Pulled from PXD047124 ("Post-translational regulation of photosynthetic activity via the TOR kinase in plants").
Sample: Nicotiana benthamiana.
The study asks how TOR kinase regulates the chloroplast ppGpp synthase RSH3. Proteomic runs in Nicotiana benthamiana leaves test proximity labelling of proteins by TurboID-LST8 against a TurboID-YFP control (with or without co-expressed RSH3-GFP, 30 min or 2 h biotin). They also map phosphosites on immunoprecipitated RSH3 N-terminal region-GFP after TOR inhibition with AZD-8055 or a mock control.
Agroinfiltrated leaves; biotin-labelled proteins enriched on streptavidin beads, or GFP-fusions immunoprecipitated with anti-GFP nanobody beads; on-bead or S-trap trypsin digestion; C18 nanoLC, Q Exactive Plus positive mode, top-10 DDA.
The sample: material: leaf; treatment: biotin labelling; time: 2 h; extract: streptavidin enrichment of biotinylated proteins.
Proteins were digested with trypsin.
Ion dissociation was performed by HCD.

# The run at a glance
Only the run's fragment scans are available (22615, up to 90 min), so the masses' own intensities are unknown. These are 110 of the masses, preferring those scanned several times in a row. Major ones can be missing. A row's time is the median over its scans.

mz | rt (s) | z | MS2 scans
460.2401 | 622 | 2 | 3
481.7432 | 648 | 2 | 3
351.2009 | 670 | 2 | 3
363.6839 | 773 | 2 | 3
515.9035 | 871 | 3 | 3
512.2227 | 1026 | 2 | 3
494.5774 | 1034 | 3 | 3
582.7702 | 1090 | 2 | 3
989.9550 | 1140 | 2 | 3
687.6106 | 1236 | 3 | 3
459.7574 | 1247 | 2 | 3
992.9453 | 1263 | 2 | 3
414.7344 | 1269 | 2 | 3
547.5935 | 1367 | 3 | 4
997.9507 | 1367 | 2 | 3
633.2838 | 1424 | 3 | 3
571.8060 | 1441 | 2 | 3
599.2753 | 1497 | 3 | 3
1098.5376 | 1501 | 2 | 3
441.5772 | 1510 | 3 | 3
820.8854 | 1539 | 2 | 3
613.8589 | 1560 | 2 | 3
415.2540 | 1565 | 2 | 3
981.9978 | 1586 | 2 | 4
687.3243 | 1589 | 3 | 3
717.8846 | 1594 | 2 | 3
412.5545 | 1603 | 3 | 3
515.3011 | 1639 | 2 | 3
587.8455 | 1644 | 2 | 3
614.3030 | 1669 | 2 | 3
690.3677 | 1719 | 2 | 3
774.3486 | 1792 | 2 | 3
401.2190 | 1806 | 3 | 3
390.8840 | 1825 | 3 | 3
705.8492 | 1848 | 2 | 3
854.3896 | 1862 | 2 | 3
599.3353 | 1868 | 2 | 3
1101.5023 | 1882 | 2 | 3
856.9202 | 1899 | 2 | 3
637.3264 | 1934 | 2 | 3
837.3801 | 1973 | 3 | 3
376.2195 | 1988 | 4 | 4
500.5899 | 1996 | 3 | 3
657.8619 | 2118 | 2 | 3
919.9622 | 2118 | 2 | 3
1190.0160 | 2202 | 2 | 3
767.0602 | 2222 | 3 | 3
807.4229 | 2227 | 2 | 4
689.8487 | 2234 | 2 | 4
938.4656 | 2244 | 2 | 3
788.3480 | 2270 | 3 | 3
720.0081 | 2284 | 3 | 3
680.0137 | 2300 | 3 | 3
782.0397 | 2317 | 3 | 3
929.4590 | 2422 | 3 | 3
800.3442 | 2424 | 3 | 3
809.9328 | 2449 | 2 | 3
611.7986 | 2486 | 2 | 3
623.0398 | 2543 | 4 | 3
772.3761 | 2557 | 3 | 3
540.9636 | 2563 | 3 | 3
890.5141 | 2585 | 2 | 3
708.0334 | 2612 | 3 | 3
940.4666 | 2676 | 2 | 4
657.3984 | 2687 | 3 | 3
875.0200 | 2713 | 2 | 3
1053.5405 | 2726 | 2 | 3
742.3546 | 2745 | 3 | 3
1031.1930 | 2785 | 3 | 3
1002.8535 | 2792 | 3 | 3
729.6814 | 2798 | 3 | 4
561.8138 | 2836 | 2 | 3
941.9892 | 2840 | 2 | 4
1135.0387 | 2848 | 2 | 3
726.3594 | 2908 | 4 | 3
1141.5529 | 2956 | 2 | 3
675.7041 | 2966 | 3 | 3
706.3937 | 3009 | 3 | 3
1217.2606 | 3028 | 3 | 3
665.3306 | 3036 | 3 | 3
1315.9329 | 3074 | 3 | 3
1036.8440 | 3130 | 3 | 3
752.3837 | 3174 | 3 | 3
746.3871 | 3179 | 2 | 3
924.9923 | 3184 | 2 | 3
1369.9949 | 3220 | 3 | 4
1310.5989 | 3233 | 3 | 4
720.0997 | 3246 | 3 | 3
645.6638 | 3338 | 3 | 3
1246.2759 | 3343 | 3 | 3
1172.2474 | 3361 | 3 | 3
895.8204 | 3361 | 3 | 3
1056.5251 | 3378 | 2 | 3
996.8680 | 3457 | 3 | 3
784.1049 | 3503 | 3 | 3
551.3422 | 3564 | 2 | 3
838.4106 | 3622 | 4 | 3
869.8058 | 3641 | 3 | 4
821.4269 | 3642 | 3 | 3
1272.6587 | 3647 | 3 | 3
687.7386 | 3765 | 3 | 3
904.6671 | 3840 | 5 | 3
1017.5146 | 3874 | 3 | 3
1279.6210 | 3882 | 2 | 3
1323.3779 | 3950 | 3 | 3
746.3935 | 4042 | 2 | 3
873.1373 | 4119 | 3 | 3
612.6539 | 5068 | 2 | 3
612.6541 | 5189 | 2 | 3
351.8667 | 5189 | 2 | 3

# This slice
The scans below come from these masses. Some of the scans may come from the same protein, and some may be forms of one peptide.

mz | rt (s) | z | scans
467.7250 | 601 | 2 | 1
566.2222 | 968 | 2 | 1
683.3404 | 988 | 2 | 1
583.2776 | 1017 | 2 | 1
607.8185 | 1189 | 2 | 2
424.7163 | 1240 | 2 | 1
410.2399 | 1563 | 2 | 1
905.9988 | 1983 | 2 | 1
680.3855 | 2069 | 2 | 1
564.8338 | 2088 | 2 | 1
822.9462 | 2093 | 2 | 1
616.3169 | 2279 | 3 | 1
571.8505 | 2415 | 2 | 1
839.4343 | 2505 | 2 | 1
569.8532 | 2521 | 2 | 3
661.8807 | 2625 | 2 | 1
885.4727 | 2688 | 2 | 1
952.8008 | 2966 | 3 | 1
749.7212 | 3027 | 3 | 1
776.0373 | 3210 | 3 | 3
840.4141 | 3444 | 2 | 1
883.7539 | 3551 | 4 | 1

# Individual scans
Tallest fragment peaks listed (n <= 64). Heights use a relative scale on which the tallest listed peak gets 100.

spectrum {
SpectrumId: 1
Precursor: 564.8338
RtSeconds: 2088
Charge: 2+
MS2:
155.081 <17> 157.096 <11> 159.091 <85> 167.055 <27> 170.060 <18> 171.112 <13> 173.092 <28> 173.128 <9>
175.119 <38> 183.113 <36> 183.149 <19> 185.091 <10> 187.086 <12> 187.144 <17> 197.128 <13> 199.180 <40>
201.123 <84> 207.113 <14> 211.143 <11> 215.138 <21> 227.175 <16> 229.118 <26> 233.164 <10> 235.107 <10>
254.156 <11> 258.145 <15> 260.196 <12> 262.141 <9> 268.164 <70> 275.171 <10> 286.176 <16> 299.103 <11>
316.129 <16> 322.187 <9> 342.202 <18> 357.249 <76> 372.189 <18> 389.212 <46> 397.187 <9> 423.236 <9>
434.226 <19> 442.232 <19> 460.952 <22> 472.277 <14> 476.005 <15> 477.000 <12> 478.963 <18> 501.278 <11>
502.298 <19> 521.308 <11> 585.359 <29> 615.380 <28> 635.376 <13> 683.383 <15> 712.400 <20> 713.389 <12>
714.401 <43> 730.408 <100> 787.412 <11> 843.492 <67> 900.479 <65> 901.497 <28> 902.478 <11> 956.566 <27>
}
Best match: ATLIDLINQK
Confidence: very strong
Also possible: -
From: 5'-nucleotidase domain-containing protein 4 isoform X1 (LOC104219792, A0A1U7VLG3, Nicotiana sylvestris)
Peak identities: 155.08: b2-H2O; 173.09: b2; 258.15: y2-NH3; 268.16: b3-H2O; 275.17: y2; 286.18: b3; 342.20: internal LID; 372.19: y3-NH3; 389.21: y3; 502.30: y4; 615.38: y5; 712.40: y6-H2O; 713.39: y6-NH3; 730.41: y6; 843.49: y7; 956.57: y8

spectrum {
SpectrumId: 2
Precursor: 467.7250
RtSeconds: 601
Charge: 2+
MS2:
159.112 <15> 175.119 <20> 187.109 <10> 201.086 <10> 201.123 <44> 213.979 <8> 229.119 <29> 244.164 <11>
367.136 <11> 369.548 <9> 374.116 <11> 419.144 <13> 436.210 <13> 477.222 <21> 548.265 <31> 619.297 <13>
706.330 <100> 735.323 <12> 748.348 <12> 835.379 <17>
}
Best match: VESAAAAC(+57.02)R
Confidence: very strong
Also possible: -
From: Adenylyltransferase and sulfurtransferase MOCS3 (LOC104239958, A0A1U7XLW4, Nicotiana sylvestris)
Peak identities: 175.12: y1; 201.12: a2; 229.12: b2; 477.22: y4; 548.27: y5; 619.30: y6; 706.33: y7; 835.38: y8

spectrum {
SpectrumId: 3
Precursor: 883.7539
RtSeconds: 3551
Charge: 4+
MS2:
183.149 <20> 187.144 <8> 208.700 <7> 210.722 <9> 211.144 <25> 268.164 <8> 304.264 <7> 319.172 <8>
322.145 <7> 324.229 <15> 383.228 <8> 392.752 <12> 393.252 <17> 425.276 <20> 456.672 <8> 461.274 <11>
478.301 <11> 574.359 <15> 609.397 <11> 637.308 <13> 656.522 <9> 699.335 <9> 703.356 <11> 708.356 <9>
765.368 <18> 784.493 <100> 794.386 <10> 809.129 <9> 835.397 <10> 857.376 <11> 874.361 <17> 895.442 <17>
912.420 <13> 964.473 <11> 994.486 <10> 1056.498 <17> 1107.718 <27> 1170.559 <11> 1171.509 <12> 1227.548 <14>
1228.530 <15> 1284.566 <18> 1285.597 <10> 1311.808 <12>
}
Best match: IAPTILLDVPEDSLIMKEEIFGPLLPILTVNK
Confidence: weak
Also possible: -
From: Aldehyde dehydrogenase (LOC104237629, A0A1U7XDH2, Nicotiana sylvestris), if the peptide is right
Peak identities: 268.16: internal GPL; 324.23: internal PLL; 383.23: b4; 392.75: y7 2+; 425.28: internal PTIL; 461.27: y4; 478.30: b5-H2O; 574.36: y5; 609.40: b6; 784.49: y7; 1107.72: y10; 1311.81: y12

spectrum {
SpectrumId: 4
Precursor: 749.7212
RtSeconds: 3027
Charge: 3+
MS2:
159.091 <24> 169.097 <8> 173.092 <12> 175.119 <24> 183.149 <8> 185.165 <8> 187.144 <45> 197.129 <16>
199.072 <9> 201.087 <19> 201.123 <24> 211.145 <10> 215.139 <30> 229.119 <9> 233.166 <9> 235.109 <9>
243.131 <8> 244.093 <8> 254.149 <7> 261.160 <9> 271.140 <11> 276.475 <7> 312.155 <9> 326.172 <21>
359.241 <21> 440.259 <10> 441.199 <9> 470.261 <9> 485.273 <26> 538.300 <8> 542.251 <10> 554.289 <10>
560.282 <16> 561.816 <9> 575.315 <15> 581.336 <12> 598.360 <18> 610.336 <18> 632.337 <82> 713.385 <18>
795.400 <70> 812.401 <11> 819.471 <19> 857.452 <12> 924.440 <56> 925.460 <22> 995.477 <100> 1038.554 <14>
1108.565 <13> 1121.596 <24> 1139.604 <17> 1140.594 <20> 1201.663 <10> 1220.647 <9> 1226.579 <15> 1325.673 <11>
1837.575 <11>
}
Best match: TLGNVIDPLDTIAEYGTDALR
Confidence: very strong
Also possible: -
From: valine--tRNA ligase (LOC104210778, A0A1U7V729, Nicotiana sylvestris)
Peak identities: 173.09: internal AE-CO; 175.12: y1; 183.15: internal PL-CO; 187.14: a2; 197.13: b2-H2O; 201.09: internal AE; 201.12: internal ID-CO; 211.15: internal PL; 215.14: b2; 229.12: internal ID; 254.15: b3-H2O; 271.14: internal GNV; 326.17: internal IDP; 359.24: y3; 441.20: internal DPLD; 485.27: b5; 575.32: y5; 581.34: b6-NH3; 598.36: b6; 632.34: y6; 713.39: b7; 795.40: y7; 924.44: y8; 995.48: y9; 1038.55: b10; 1108.57: y10; 1121.60: b11-H2O; 1139.60: b11

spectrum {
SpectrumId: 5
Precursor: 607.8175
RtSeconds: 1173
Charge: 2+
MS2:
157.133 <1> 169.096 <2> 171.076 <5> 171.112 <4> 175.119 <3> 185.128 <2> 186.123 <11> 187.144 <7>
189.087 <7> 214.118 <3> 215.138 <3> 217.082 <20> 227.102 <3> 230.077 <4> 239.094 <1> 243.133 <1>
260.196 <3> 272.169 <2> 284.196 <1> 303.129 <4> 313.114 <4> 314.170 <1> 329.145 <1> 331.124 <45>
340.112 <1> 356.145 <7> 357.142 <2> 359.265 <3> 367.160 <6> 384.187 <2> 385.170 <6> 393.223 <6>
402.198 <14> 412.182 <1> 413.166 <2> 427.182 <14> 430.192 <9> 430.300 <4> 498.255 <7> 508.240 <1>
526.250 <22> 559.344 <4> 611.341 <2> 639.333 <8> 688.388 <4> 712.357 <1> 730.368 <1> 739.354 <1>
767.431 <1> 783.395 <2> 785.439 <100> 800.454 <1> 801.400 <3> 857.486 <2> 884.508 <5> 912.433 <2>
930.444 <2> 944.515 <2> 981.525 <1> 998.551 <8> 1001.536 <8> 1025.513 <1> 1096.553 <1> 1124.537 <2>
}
Best match: TDNVPEEAVIK
Confidence: very strong
Also possible: -
From: Ribulose bisphosphate carboxylase/oxygenase activase 2, chloroplastic (RCA, Q40565, Nicotiana tabacum)
Peak identities: 171.11: internal AV; 186.12: internal NV-CO; 189.09: a2; 214.12: internal NV; 217.08: b2; 227.10: internal PE; 230.08: internal DN; 260.20: y2; 284.20: internal AVI; 303.13: a3; 313.11: b3-H2O; 329.15: internal DNV; 331.12: b3; 356.15: internal PEE; 359.27: y3; 393.22: y7 2+; 402.20: a4; 412.18: b4-H2O; 413.17: b4-NH3; 427.18: internal PEEA; 430.19: b4; 430.30: y4; 526.25: internal PEEAV; 559.34: y5; 639.33: internal PEEAVI; 688.39: y6; 767.43: y7-H2O; 785.44: y7; 884.51: y8; 981.53: y9-NH3; 998.55: y9; 1096.55: y10-NH3

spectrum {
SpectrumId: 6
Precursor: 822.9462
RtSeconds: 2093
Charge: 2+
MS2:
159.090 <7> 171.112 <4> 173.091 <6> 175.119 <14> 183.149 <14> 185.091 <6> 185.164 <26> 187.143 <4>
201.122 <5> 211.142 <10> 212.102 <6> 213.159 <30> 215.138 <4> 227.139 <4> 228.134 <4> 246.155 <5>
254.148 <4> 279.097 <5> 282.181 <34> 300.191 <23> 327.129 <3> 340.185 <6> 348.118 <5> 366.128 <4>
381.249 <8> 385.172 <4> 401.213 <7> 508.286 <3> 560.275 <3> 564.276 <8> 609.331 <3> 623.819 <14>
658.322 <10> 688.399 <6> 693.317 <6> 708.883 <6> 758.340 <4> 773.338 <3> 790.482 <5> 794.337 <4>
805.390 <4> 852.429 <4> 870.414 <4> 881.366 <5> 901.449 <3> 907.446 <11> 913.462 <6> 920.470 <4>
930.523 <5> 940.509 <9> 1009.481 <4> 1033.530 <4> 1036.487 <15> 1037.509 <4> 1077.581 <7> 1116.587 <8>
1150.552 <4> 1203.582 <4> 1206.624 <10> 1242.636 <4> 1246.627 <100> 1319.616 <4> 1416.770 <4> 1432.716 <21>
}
Best match: IVSVPIETLEYPER
Confidence: very strong
Also possible: -
From: Clathrin assembly protein At2g01600 (LOC104226972, A0A1U7WRT1, Nicotiana sylvestris)
Peak identities: 175.12: y1; 183.15: internal PI-CO; 185.16: a2; 187.14: internal TL-CO; 211.14: internal PI; 213.16: b2; 215.14: internal TL; 282.18: b3-H2O; 300.19: b3; 340.19: internal PIE; 381.25: b4-H2O; 401.21: y3; 564.28: y4; 623.82: y10 2+; 693.32: y5; 907.45: y7; 1036.49: y8; 1246.63: y10; 1432.72: y12

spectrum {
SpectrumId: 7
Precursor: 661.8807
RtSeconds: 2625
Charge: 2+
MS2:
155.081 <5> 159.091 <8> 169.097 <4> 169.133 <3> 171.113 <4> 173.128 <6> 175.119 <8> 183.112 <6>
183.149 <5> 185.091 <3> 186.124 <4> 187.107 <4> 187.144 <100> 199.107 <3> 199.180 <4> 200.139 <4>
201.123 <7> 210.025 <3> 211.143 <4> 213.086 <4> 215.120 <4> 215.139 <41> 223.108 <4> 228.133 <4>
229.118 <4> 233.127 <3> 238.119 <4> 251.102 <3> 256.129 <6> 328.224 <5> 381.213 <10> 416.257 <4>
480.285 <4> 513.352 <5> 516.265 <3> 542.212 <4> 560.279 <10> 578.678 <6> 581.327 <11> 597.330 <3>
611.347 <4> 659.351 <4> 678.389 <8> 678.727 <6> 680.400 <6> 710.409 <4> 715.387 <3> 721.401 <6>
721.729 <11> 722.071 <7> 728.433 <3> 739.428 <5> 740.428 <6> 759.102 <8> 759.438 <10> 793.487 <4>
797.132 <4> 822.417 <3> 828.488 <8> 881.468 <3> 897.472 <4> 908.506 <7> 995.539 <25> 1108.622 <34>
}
Best match: TILSDLVTVYAK
Confidence: very strong
Also possible: -
From: RNA helicase (LOC104237112, A0A1U7XSN0, Nicotiana sylvestris)
Peak identities: 187.14: a2; 200.14: y2-H2O; 201.12: y2-NH3; 215.14: b2; 229.12: internal DL; 328.22: b3; 381.21: y3; 480.29: y4; 581.33: y5; 611.35: y11 2+; 680.40: y6; 793.49: y7; 908.51: y8; 995.54: y9; 1108.62: y10

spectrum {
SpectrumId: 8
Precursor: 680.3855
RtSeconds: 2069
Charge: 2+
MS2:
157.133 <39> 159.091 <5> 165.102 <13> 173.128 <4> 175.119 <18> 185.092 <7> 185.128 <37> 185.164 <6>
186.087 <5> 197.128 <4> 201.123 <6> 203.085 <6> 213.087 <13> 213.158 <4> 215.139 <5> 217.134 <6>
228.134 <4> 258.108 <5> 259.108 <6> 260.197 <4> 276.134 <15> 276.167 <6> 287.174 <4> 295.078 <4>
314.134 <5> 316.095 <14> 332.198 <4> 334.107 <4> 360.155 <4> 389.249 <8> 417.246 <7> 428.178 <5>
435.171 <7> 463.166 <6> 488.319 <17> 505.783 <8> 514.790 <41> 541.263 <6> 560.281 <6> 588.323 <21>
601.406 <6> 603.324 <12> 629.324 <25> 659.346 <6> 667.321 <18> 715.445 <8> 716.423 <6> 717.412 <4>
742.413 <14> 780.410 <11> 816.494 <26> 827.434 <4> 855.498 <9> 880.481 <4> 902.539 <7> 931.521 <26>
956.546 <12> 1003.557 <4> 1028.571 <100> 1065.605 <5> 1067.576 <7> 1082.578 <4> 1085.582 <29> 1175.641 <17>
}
Best match: AIFPDTNIVITR
Confidence: very strong
Also possible: -
From: Uncharacterized protein LOC104214282 (LOC104214282, A0A1U7V763, Nicotiana sylvestris)
Peak identities: 157.13: a2; 175.12: y1; 185.09: internal PD-CO; 185.13: b2; 185.16: internal IV-CO; 197.13: internal IT-H2O; 213.09: internal PD; 213.16: internal IV; 215.14: internal IT; 228.13: internal NI; 276.17: y2; 314.13: internal PDT; 332.20: b3; 360.16: internal FPD; 389.25: y3; 428.18: internal PDTN; 488.32: y4; 505.78: y9-H2O 2+; 514.79: y9 2+; 541.26: internal PDTNI; 588.32: y10 2+; 601.41: y5; 715.45: y6; 816.49: y7; 931.52: y8; 1028.57: y9; 1067.58: b10-NH3; 1175.64: y10

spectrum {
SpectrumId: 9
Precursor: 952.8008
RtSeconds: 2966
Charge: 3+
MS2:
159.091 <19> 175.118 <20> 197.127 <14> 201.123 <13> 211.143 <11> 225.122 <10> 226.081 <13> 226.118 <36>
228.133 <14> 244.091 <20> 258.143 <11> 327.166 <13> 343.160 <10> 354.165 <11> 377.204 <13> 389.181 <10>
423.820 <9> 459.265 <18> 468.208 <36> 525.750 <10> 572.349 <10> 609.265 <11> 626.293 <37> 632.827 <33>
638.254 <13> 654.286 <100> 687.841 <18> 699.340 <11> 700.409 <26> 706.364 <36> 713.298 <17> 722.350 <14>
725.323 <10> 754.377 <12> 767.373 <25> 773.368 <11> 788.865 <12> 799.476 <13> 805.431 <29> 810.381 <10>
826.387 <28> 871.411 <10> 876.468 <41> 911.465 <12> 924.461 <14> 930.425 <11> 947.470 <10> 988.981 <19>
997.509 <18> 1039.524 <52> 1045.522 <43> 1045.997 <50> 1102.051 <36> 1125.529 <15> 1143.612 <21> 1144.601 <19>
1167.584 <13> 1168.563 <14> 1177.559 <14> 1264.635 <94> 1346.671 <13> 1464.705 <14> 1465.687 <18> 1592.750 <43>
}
Best match: (-17.03)-QLENWLIENHGFQPQYAVSELTEK
Confidence: very strong
Also possible: -
From: Delta(24)-sterol reductase (LOC104247240, A0A1U7YHU9, Nicotiana sylvestris)
Peak identities: 159.09: Imm-W; 197.13: a2; 225.12: b2; 226.08: internal EN-H2O; 226.12: internal QP; 244.09: internal EN; 258.14: y2-H2O; 354.17: b3; 377.20: y3; 389.18: internal PQY; 468.21: b4; 626.29: a5; 632.83: y11 2+; 654.29: b5; 687.84: y12-H2O 2+; 706.36: y6; 767.37: b6; 805.43: y7; 876.47: y8; 924.46: y16 2+; 988.98: y17 2+; 1039.52: y9; 1045.52: y18 2+; 1102.05: y19 2+; 1167.58: y10; 1264.64: y11; 1464.71: b12; 1592.75: b13

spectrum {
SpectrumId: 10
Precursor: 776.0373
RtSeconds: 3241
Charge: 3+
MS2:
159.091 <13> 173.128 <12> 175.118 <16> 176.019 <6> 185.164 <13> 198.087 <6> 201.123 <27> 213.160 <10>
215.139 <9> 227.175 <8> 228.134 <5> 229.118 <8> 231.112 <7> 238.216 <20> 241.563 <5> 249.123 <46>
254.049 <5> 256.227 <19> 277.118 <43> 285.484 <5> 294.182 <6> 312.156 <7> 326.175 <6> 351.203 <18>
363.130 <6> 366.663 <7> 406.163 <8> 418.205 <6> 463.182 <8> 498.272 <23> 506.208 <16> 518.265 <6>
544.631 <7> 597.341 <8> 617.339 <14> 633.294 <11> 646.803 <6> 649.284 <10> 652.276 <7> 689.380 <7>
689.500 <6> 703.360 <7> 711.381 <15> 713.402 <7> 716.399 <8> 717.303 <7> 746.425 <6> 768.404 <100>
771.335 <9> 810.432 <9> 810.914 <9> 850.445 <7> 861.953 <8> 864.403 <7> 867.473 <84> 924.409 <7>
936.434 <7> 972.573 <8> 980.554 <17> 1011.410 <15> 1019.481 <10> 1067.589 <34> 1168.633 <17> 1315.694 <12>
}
Best match: unknown

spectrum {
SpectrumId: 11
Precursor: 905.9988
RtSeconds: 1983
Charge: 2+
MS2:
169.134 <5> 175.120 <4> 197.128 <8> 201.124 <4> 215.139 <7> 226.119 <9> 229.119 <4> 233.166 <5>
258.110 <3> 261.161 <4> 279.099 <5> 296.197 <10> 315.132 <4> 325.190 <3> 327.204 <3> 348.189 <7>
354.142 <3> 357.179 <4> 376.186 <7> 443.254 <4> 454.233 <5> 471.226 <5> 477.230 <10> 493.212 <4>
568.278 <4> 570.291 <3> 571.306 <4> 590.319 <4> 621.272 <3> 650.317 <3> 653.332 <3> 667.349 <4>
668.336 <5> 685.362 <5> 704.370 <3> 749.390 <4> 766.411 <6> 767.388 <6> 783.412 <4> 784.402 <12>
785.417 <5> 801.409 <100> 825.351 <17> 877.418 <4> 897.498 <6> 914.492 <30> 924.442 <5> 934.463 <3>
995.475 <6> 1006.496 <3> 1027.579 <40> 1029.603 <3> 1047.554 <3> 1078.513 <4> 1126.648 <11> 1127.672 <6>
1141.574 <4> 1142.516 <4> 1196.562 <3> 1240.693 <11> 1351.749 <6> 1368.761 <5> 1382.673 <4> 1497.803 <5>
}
Best match: LTVEQNIIIPNVENSK
Confidence: strong
Also possible: -
From: a variant or close relative of Ferredoxin--nitrite reductase, chloroplastic (LOC107798816, A0A1S4AL04, Nicotiana tabacum)
Peak identities: 197.13: b2-H2O; 215.14: b2; 296.20: b3-H2O; 325.19: internal IPN; 348.19: y3; 357.18: internal VEQ; 443.25: b4; 477.23: y4; 571.31: b5; 667.35: b6-H2O; 668.34: b6-NH3; 685.36: b6; 749.39: y13 2+; 897.50: parent-NH3 2+; 1126.65: y10; 1240.69: y11; 1368.76: y12; 1497.80: y13

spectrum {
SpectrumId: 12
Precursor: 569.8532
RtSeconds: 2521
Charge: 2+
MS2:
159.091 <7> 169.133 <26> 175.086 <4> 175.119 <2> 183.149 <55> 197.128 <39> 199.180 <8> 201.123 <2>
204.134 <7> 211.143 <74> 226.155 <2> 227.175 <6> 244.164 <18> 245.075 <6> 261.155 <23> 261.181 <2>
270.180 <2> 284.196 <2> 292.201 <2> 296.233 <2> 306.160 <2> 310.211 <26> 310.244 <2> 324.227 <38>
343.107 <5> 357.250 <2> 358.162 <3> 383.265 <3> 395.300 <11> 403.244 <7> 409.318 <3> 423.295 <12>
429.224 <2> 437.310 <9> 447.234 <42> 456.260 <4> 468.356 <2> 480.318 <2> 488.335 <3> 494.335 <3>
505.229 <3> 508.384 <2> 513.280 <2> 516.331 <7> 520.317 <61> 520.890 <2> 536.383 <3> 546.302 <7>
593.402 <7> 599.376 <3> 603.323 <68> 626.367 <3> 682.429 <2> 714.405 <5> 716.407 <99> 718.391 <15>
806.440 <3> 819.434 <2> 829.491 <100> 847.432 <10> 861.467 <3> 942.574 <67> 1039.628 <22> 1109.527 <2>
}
Best match: VPLILGVWGGK
Confidence: very strong
Also possible: -
From: Ribulose bisphosphate carboxylase/oxygenase activase 2, chloroplastic (RCA, Q40565, Nicotiana tabacum)
Peak identities: 159.09: Imm-W; 169.13: a2; 183.15: internal PL-CO; 197.13: b2; 199.18: internal LI-CO; 204.13: y2; 211.14: internal PL; 227.18: internal LI; 261.16: y3; 270.18: internal LGV; 284.20: internal ILG; 292.20: b3-H2O; 310.21: b3; 324.23: internal PLI; 383.27: internal ILGV; 395.30: a4; 423.30: b4; 429.22: y4-H2O; 437.31: internal PLIL; 447.23: y4; 456.26: internal LGVW; 494.34: internal PLILG; 508.38: a5; 520.32: y10 2+; 536.38: b5; 546.30: y5; 593.40: b6; 603.32: y6; 716.41: y7; 829.49: y8; 942.57: y9; 1039.63: y10

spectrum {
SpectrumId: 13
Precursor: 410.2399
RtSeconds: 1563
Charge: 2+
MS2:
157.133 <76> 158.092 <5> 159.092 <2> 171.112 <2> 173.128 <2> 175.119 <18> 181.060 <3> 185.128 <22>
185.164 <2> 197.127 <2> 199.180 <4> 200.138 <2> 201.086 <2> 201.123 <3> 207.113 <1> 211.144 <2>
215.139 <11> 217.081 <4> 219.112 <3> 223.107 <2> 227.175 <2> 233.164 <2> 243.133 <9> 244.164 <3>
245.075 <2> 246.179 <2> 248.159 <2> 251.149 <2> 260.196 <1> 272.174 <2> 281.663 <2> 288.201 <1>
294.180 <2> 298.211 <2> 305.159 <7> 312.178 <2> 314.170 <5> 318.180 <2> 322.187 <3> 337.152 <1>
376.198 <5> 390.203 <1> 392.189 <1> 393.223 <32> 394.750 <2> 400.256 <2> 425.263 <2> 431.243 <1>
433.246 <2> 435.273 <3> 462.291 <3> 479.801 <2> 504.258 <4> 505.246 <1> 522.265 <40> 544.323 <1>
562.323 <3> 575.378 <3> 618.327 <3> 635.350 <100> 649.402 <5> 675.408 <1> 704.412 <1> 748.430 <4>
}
Best match: AILEAFR
Confidence: very strong
Also possible: -
From: Ferredoxin--nitrite reductase, chloroplastic (LOC107798816, A0A1S4AL04, Nicotiana tabacum)
Peak identities: 157.13: a2; 158.09: y1-NH3; 175.12: y1; 185.13: b2; 199.18: internal IL-CO; 201.09: internal EA; 215.14: internal LE-CO; 219.11: internal AF; 227.18: internal IL; 243.13: internal LE; 298.21: b3; 305.16: y2-NH3; 314.17: internal LEA; 318.18: y5 2+; 322.19: y2; 376.20: y3-NH3; 393.22: y3; 504.26: y4-H2O; 522.27: y4; 618.33: y5-NH3; 635.35: y5; 748.43: y6

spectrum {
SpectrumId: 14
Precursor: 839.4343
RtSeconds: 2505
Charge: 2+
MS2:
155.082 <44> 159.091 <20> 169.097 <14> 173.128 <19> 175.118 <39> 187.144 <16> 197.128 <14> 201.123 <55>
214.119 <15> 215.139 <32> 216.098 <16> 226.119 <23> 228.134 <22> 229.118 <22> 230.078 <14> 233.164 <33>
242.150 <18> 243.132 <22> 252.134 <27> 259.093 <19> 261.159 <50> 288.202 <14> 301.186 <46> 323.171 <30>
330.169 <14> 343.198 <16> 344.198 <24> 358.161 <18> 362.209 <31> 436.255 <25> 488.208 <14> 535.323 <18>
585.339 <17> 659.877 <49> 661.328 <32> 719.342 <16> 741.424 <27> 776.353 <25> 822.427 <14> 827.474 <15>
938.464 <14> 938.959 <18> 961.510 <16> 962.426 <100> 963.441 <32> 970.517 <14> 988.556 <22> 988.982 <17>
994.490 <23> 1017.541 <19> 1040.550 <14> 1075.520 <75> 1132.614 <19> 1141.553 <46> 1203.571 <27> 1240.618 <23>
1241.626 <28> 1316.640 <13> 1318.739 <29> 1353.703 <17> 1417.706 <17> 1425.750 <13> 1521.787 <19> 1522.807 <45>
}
Best match: LFTLQIWDTAGQER
Confidence: very strong
Also possible: -
From: Ras-related protein RABG3f (LOC104213240, A0A1U7VGM4, Nicotiana sylvestris)
Peak identities: 159.09: Imm-W; 175.12: y1; 233.16: a2; 261.16: b2; 343.20: internal TLQ; 344.20: b3-H2O; 362.21: b3; 585.34: b5-H2O; 661.33: y6; 776.35: y7; 962.43: y8; 1017.54: b8; 1075.52: y9; 1203.57: y10; 1316.64: y11; 1417.71: y12
Likely interfering peptide: GPPALVFNFSQLEEK [z=2] - 155.08: b2; 252.13: b3; 323.17: b4; 436.26: b5; 535.32: b6; 994.49: y8; 1141.55: y9; 1240.62: y10; 1353.70: y11; 1521.79: y13

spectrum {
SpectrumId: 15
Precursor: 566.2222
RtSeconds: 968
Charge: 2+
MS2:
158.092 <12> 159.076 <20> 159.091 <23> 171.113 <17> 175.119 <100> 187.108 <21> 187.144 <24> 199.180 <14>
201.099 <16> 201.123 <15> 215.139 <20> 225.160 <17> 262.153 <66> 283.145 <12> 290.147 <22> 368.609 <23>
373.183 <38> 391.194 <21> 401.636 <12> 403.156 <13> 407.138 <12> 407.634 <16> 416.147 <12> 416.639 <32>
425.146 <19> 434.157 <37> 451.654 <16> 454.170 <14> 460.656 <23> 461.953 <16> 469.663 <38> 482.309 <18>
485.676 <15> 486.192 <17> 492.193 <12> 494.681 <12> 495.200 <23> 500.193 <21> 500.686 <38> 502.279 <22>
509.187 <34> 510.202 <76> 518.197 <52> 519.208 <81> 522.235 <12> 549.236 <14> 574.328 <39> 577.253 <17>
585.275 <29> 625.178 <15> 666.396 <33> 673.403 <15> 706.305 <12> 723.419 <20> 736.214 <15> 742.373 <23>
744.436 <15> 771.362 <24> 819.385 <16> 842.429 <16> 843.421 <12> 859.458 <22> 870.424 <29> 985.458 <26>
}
Best match: no peptide assigned

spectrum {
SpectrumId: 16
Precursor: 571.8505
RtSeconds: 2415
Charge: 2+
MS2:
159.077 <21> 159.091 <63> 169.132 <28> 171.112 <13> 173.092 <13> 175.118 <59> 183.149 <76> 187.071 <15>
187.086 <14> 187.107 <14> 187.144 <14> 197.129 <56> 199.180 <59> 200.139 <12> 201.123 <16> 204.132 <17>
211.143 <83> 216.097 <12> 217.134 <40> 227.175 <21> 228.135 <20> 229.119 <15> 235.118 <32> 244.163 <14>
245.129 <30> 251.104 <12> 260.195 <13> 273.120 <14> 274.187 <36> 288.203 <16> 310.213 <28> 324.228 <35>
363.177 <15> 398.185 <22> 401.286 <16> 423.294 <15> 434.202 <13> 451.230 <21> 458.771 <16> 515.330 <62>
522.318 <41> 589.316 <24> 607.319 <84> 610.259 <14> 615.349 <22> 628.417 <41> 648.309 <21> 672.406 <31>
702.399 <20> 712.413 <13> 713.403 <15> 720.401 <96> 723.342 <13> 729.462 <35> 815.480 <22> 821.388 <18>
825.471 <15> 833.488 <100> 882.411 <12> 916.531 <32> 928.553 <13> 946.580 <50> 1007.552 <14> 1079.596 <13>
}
Against scan 12, the neutral mass is about 3.99 Da heavier. The peaks in common include scan 12's b2, b3, b4 and y2. Shifted by that mass: that scan's y4 to 451.23, y6 to 607.32, y7 to 720.40, y8 to 833.49, y9 to 946.58.
Best match: VPLILGVW(+3.99)GGK
Confidence: strong
Also possible: -
From: Ribulose bisphosphate carboxylase/oxygenase activase 2, chloroplastic (RCA, Q40565, Nicotiana tabacum)
Peak identities: 159.09: Imm-W; 169.13: a2; 187.11: y2-NH3; 197.13: b2; 204.13: y2; 310.21: b3; 324.23: internal PLI; 423.29: b4; 434.20: y4-NH3; 451.23: y4; 522.32: y10 2+; 607.32: y6; 720.40: y7; 833.49: y8; 946.58: y9

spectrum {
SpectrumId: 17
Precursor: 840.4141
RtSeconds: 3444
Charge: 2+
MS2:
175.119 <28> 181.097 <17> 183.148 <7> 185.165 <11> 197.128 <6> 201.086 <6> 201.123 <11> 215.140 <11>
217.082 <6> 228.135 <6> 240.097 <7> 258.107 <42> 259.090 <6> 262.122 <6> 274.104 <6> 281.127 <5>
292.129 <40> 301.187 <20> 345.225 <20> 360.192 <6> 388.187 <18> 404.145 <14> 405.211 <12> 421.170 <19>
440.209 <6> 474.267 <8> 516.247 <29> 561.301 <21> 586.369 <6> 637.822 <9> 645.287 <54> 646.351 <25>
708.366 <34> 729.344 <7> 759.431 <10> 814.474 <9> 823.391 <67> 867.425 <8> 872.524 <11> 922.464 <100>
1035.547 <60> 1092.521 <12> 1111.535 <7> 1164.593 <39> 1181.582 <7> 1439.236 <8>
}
Best match: (-17.03)-QLYQEIVDFSEGLR
Confidence: very strong
Also possible: -
From: Probable acyl-activating enzyme 16, chloroplastic (LOC104241251, A0A1U7XQY9, Nicotiana sylvestris)
Peak identities: 175.12: y1; 197.13: a2; 217.08: internal SE; 240.10: internal QE-H2O; 258.11: internal QE; 274.10: internal SEG; 292.13: internal YQ; 345.23: y3; 360.19: a3; 388.19: b3; 405.21: internal LYQ; 421.17: internal YQE; 474.27: y4; 516.25: b4; 561.30: y5; 637.82: y11-H2O 2+; 645.29: b5; 708.37: y6; 823.39: y7; 922.46: y8; 1035.55: y9; 1164.59: y10

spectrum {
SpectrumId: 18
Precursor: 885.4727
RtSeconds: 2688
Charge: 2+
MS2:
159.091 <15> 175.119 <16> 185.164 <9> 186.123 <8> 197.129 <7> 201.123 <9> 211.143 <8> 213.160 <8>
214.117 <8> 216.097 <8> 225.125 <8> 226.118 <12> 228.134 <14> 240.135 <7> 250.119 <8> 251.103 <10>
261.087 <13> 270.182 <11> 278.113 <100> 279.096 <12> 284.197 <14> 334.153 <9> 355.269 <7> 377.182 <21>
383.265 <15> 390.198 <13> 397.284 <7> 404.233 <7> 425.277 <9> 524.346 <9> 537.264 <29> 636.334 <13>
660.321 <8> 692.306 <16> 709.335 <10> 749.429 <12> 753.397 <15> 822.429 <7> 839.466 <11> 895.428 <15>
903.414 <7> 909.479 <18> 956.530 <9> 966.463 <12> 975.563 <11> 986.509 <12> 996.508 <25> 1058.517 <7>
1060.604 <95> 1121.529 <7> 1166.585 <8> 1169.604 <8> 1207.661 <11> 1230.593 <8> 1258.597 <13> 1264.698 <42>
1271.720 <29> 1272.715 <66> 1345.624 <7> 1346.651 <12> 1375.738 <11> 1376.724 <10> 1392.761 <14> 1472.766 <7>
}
Best match: YNVQGFPTILVFGADK as its M+1 isotope
Confidence: very strong
Also possible: -
From: protein disulfide-isomerase (LOC104249871, A0A1U7YZY3, Nicotiana sylvestris)
Peak identities: 185.16: internal LV-CO; 186.12: internal NV-CO; 213.16: internal LV; 214.12: internal NV; 228.13: internal VQ; 250.12: a2; 261.09: b2-NH3; 278.11: b2; 377.18: b3; 390.20: y4; 425.28: internal PTIL; 524.35: internal PTILV; 537.26: y5; 636.33: y6; 692.31: b6-NH3; 709.34: b6; 749.43: y7; 1060.60: y10; 1207.66: y11; 1264.70: y12; 1375.74: y13-NH3; 1392.76: y13

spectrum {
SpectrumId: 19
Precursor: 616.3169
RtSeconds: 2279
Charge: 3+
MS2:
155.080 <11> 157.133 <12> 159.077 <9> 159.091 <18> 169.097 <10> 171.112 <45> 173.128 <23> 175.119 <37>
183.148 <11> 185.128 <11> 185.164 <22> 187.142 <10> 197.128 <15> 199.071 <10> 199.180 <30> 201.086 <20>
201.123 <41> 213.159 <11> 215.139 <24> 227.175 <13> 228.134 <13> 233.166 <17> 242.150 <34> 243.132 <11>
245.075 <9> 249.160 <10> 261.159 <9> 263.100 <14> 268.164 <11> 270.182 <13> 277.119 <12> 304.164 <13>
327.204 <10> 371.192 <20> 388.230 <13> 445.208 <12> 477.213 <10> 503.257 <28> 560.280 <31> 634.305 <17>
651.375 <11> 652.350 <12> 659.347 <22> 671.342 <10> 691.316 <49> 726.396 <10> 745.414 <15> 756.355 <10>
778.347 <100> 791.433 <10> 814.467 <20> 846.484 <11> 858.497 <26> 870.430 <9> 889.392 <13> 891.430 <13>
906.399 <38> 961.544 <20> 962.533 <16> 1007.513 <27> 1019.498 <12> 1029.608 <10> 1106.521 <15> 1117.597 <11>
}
Best match: GLAEVGLTSLQSGMDNVR
Confidence: very strong
Also possible: -
From: Ferredoxin--nitrite reductase, chloroplastic (LOC107798816, A0A1S4AL04, Nicotiana tabacum)
Peak identities: 171.11: b2; 175.12: y1; 242.15: b3; 243.13: y4-H2O 2+; 270.18: internal VGL; 371.19: b4; 388.23: y3; 503.26: y4; 634.31: y5; 691.32: y6; 778.35: y7; 889.39: y8-NH3; 906.40: y8; 1019.50: y9; 1106.52: y10

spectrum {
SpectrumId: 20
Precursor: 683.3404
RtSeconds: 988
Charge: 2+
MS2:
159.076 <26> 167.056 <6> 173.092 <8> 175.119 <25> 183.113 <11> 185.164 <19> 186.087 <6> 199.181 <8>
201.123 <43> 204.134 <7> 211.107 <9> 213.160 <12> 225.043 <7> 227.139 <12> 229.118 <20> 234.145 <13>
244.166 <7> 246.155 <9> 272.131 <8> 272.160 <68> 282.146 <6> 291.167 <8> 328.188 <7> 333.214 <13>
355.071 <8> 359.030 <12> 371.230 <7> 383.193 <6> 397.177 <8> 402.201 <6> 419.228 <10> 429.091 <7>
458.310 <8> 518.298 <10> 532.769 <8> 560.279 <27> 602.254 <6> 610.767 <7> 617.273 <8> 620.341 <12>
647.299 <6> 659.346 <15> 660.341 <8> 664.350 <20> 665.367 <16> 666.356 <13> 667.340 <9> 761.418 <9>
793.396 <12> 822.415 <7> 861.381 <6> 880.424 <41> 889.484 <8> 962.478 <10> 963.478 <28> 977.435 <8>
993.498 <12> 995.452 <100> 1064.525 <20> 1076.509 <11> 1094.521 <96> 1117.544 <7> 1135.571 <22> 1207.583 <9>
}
Best match: SAIVDSETTEVSK
Confidence: very strong
Also possible: -
From: Probable acyl-activating enzyme 16, chloroplastic (LOC104241251, A0A1U7XQY9, Nicotiana sylvestris)
Peak identities: 159.08: b2; 185.16: internal IV-CO; 201.12: internal EV-CO; 211.11: internal EV-H2O; 213.16: internal IV; 229.12: internal EV; 234.15: y2; 244.17: a3; 272.16: b3; 328.19: internal IVD; 333.21: y3; 371.23: b4; 664.35: y6; 793.40: y7; 880.42: y8; 977.44: y9-H2O; 995.45: y9; 1076.51: y10-H2O; 1094.52: y10

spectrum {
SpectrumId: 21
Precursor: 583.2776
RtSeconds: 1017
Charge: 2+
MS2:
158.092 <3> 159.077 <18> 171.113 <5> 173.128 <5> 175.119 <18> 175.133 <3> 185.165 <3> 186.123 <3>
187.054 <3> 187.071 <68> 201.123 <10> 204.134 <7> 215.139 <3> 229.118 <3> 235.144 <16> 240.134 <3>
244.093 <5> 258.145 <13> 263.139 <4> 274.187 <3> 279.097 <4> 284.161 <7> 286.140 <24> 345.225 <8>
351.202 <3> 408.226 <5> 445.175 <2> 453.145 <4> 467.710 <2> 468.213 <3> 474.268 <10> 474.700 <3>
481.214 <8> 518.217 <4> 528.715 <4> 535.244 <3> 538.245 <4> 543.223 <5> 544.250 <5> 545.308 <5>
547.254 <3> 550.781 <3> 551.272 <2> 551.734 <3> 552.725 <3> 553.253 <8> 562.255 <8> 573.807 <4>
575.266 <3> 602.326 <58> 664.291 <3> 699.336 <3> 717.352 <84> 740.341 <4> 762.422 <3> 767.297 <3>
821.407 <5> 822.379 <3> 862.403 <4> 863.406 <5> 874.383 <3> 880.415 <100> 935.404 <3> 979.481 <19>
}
Best match: GEVYDGAEAVR
Confidence: very strong
Also possible: -
From: Delta(24)-sterol reductase (LOC104247240, A0A1U7YHU9, Nicotiana sylvestris)
Peak identities: 158.09: y1-NH3; 159.08: a2; 171.11: internal AV; 175.12: y1; 187.07: b2; 201.12: internal EV-CO; 229.12: internal EV; 235.14: internal VY-CO; 244.09: internal DGA; 258.15: a3; 263.14: internal VY; 274.19: y2; 279.10: internal YD; 286.14: b3; 345.23: y3; 474.27: y4; 545.31: y5; 602.33: y6; 699.34: y7-H2O; 717.35: y7; 862.40: y8-H2O; 880.42: y8; 979.48: y9

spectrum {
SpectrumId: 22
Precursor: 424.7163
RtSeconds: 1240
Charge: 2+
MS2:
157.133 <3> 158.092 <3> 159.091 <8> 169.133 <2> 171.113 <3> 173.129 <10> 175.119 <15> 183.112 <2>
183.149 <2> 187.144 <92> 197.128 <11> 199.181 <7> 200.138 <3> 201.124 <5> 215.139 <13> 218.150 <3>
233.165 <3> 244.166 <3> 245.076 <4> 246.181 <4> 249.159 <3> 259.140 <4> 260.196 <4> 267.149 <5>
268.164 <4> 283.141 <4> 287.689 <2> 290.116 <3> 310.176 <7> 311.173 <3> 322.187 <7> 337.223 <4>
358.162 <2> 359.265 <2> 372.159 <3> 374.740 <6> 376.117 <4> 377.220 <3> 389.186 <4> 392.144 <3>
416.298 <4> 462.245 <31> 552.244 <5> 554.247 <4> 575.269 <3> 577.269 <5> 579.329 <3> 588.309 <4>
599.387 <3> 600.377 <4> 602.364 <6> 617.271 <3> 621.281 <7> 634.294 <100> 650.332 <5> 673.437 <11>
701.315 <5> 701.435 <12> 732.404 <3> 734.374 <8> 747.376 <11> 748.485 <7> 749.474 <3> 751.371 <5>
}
Best match: TLGDWTR
Confidence: very strong
Also possible: -
From: Respiratory burst oxidase homolog protein C (LOC107774415, A0A1S3YBQ2, Nicotiana tabacum)
Peak identities: 158.09: y1-NH3; 159.09: Imm-W; 171.11: internal LG; 175.12: y1; 187.14: a2; 197.13: b2-H2O; 215.14: b2; 244.17: a3; 259.14: y2-NH3; 462.25: y3; 577.27: y4; 617.27: y5-NH3; 634.29: y5; 747.38: y6

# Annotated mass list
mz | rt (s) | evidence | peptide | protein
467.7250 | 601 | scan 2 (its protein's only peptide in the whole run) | VESAAAAC(+57.02)R | Adenylyltransferase and sulfurtransferase MOCS3 (A0A1U7XLW4) (rests on one peptide)
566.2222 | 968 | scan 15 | unknown | -
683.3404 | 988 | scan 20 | SAIVDSETTEVSK | Probable acyl-activating enzyme 16, chloroplastic (A0A1U7XQY9)
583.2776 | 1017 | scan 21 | GEVYDGAEAVR | Delta(24)-sterol reductase (A0A1U7YHU9)
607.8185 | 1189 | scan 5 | TDNVPEEAVIK | RCA
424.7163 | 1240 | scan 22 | TLGDWTR | Respiratory burst oxidase homolog protein C (A0A1S3YBQ2)
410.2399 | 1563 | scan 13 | AILEAFR | Ferredoxin--nitrite reductase, chloroplastic (A0A1S4AL04)
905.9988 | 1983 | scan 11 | LTVEQNIIIPNVENSK | a variant or close relative of Ferredoxin--nitrite reductase, chloroplastic (A0A1S4AL04)
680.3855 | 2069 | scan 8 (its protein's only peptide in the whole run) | AIFPDTNIVITR | Uncharacterized protein LOC104214282 (A0A1U7V763) (rests on one peptide)
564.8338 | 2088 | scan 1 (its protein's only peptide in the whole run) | ATLIDLINQK | 5'-nucleotidase domain-containing protein 4 isoform X1 (A0A1U7VLG3) (rests on one peptide)
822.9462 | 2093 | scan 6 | IVSVPIETLEYPER | Clathrin assembly protein At2g01600 (A0A1U7WRT1)
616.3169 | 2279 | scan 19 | GLAEVGLTSLQSGMDNVR | Ferredoxin--nitrite reductase, chloroplastic (A0A1S4AL04)
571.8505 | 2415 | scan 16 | VPLILGVW(+3.99)GGK | RCA
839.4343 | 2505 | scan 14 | LFTLQIWDTAGQER | Ras-related protein RABG3f (A0A1U7VGM4)
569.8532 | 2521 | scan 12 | VPLILGVWGGK | RCA
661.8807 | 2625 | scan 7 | TILSDLVTVYAK | RNA helicase (A0A1U7XSN0)
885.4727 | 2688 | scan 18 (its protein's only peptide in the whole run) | YNVQGFPTILVFGADK as its M+1 isotope | protein disulfide-isomerase (A0A1U7YZY3) (rests on one peptide)
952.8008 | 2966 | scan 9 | (-17.03)-QLENWLIENHGFQPQYAVSELTEK | Delta(24)-sterol reductase (A0A1U7YHU9)
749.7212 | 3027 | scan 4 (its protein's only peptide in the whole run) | TLGNVIDPLDTIAEYGTDALR | valine--tRNA ligase (A0A1U7V729) (rests on one peptide)
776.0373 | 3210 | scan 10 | unknown | -
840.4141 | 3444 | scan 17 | (-17.03)-QLYQEIVDFSEGLR | Probable acyl-activating enzyme 16, chloroplastic (A0A1U7XQY9)
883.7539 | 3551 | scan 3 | IAPTILLDVPEDSLIMKEEIFGPLLPILTVNK (uncertain) | Aldehyde dehydrogenase (A0A1U7XDH2), if the peptide is right

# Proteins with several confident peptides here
- Scans 5, 12 and 16: 2 peptides of Ribulose bisphosphate carboxylase/oxygenase activase 2, chloroplastic (RCA, Q40565, Nicotiana tabacum). These scans cover residues 161-171 and 326-336 of its 439 residues.
- Scans 9 and 21: 2 peptides of Delta(24)-sterol reductase (LOC104247240, A0A1U7YHU9, Nicotiana sylvestris). These scans cover residues 472-506 of its 567 residues.
- Scans 11, 13 and 19: 3 peptides of Ferredoxin--nitrite reductase, chloroplastic (LOC107798816, A0A1S4AL04, Nicotiana tabacum) or of its close relatives.
- Scans 17 and 20: 2 peptides of Probable acyl-activating enzyme 16, chloroplastic (LOC104241251, A0A1U7XQY9, Nicotiana sylvestris). These scans cover residues 116-129 and 649-661 of its 724 residues.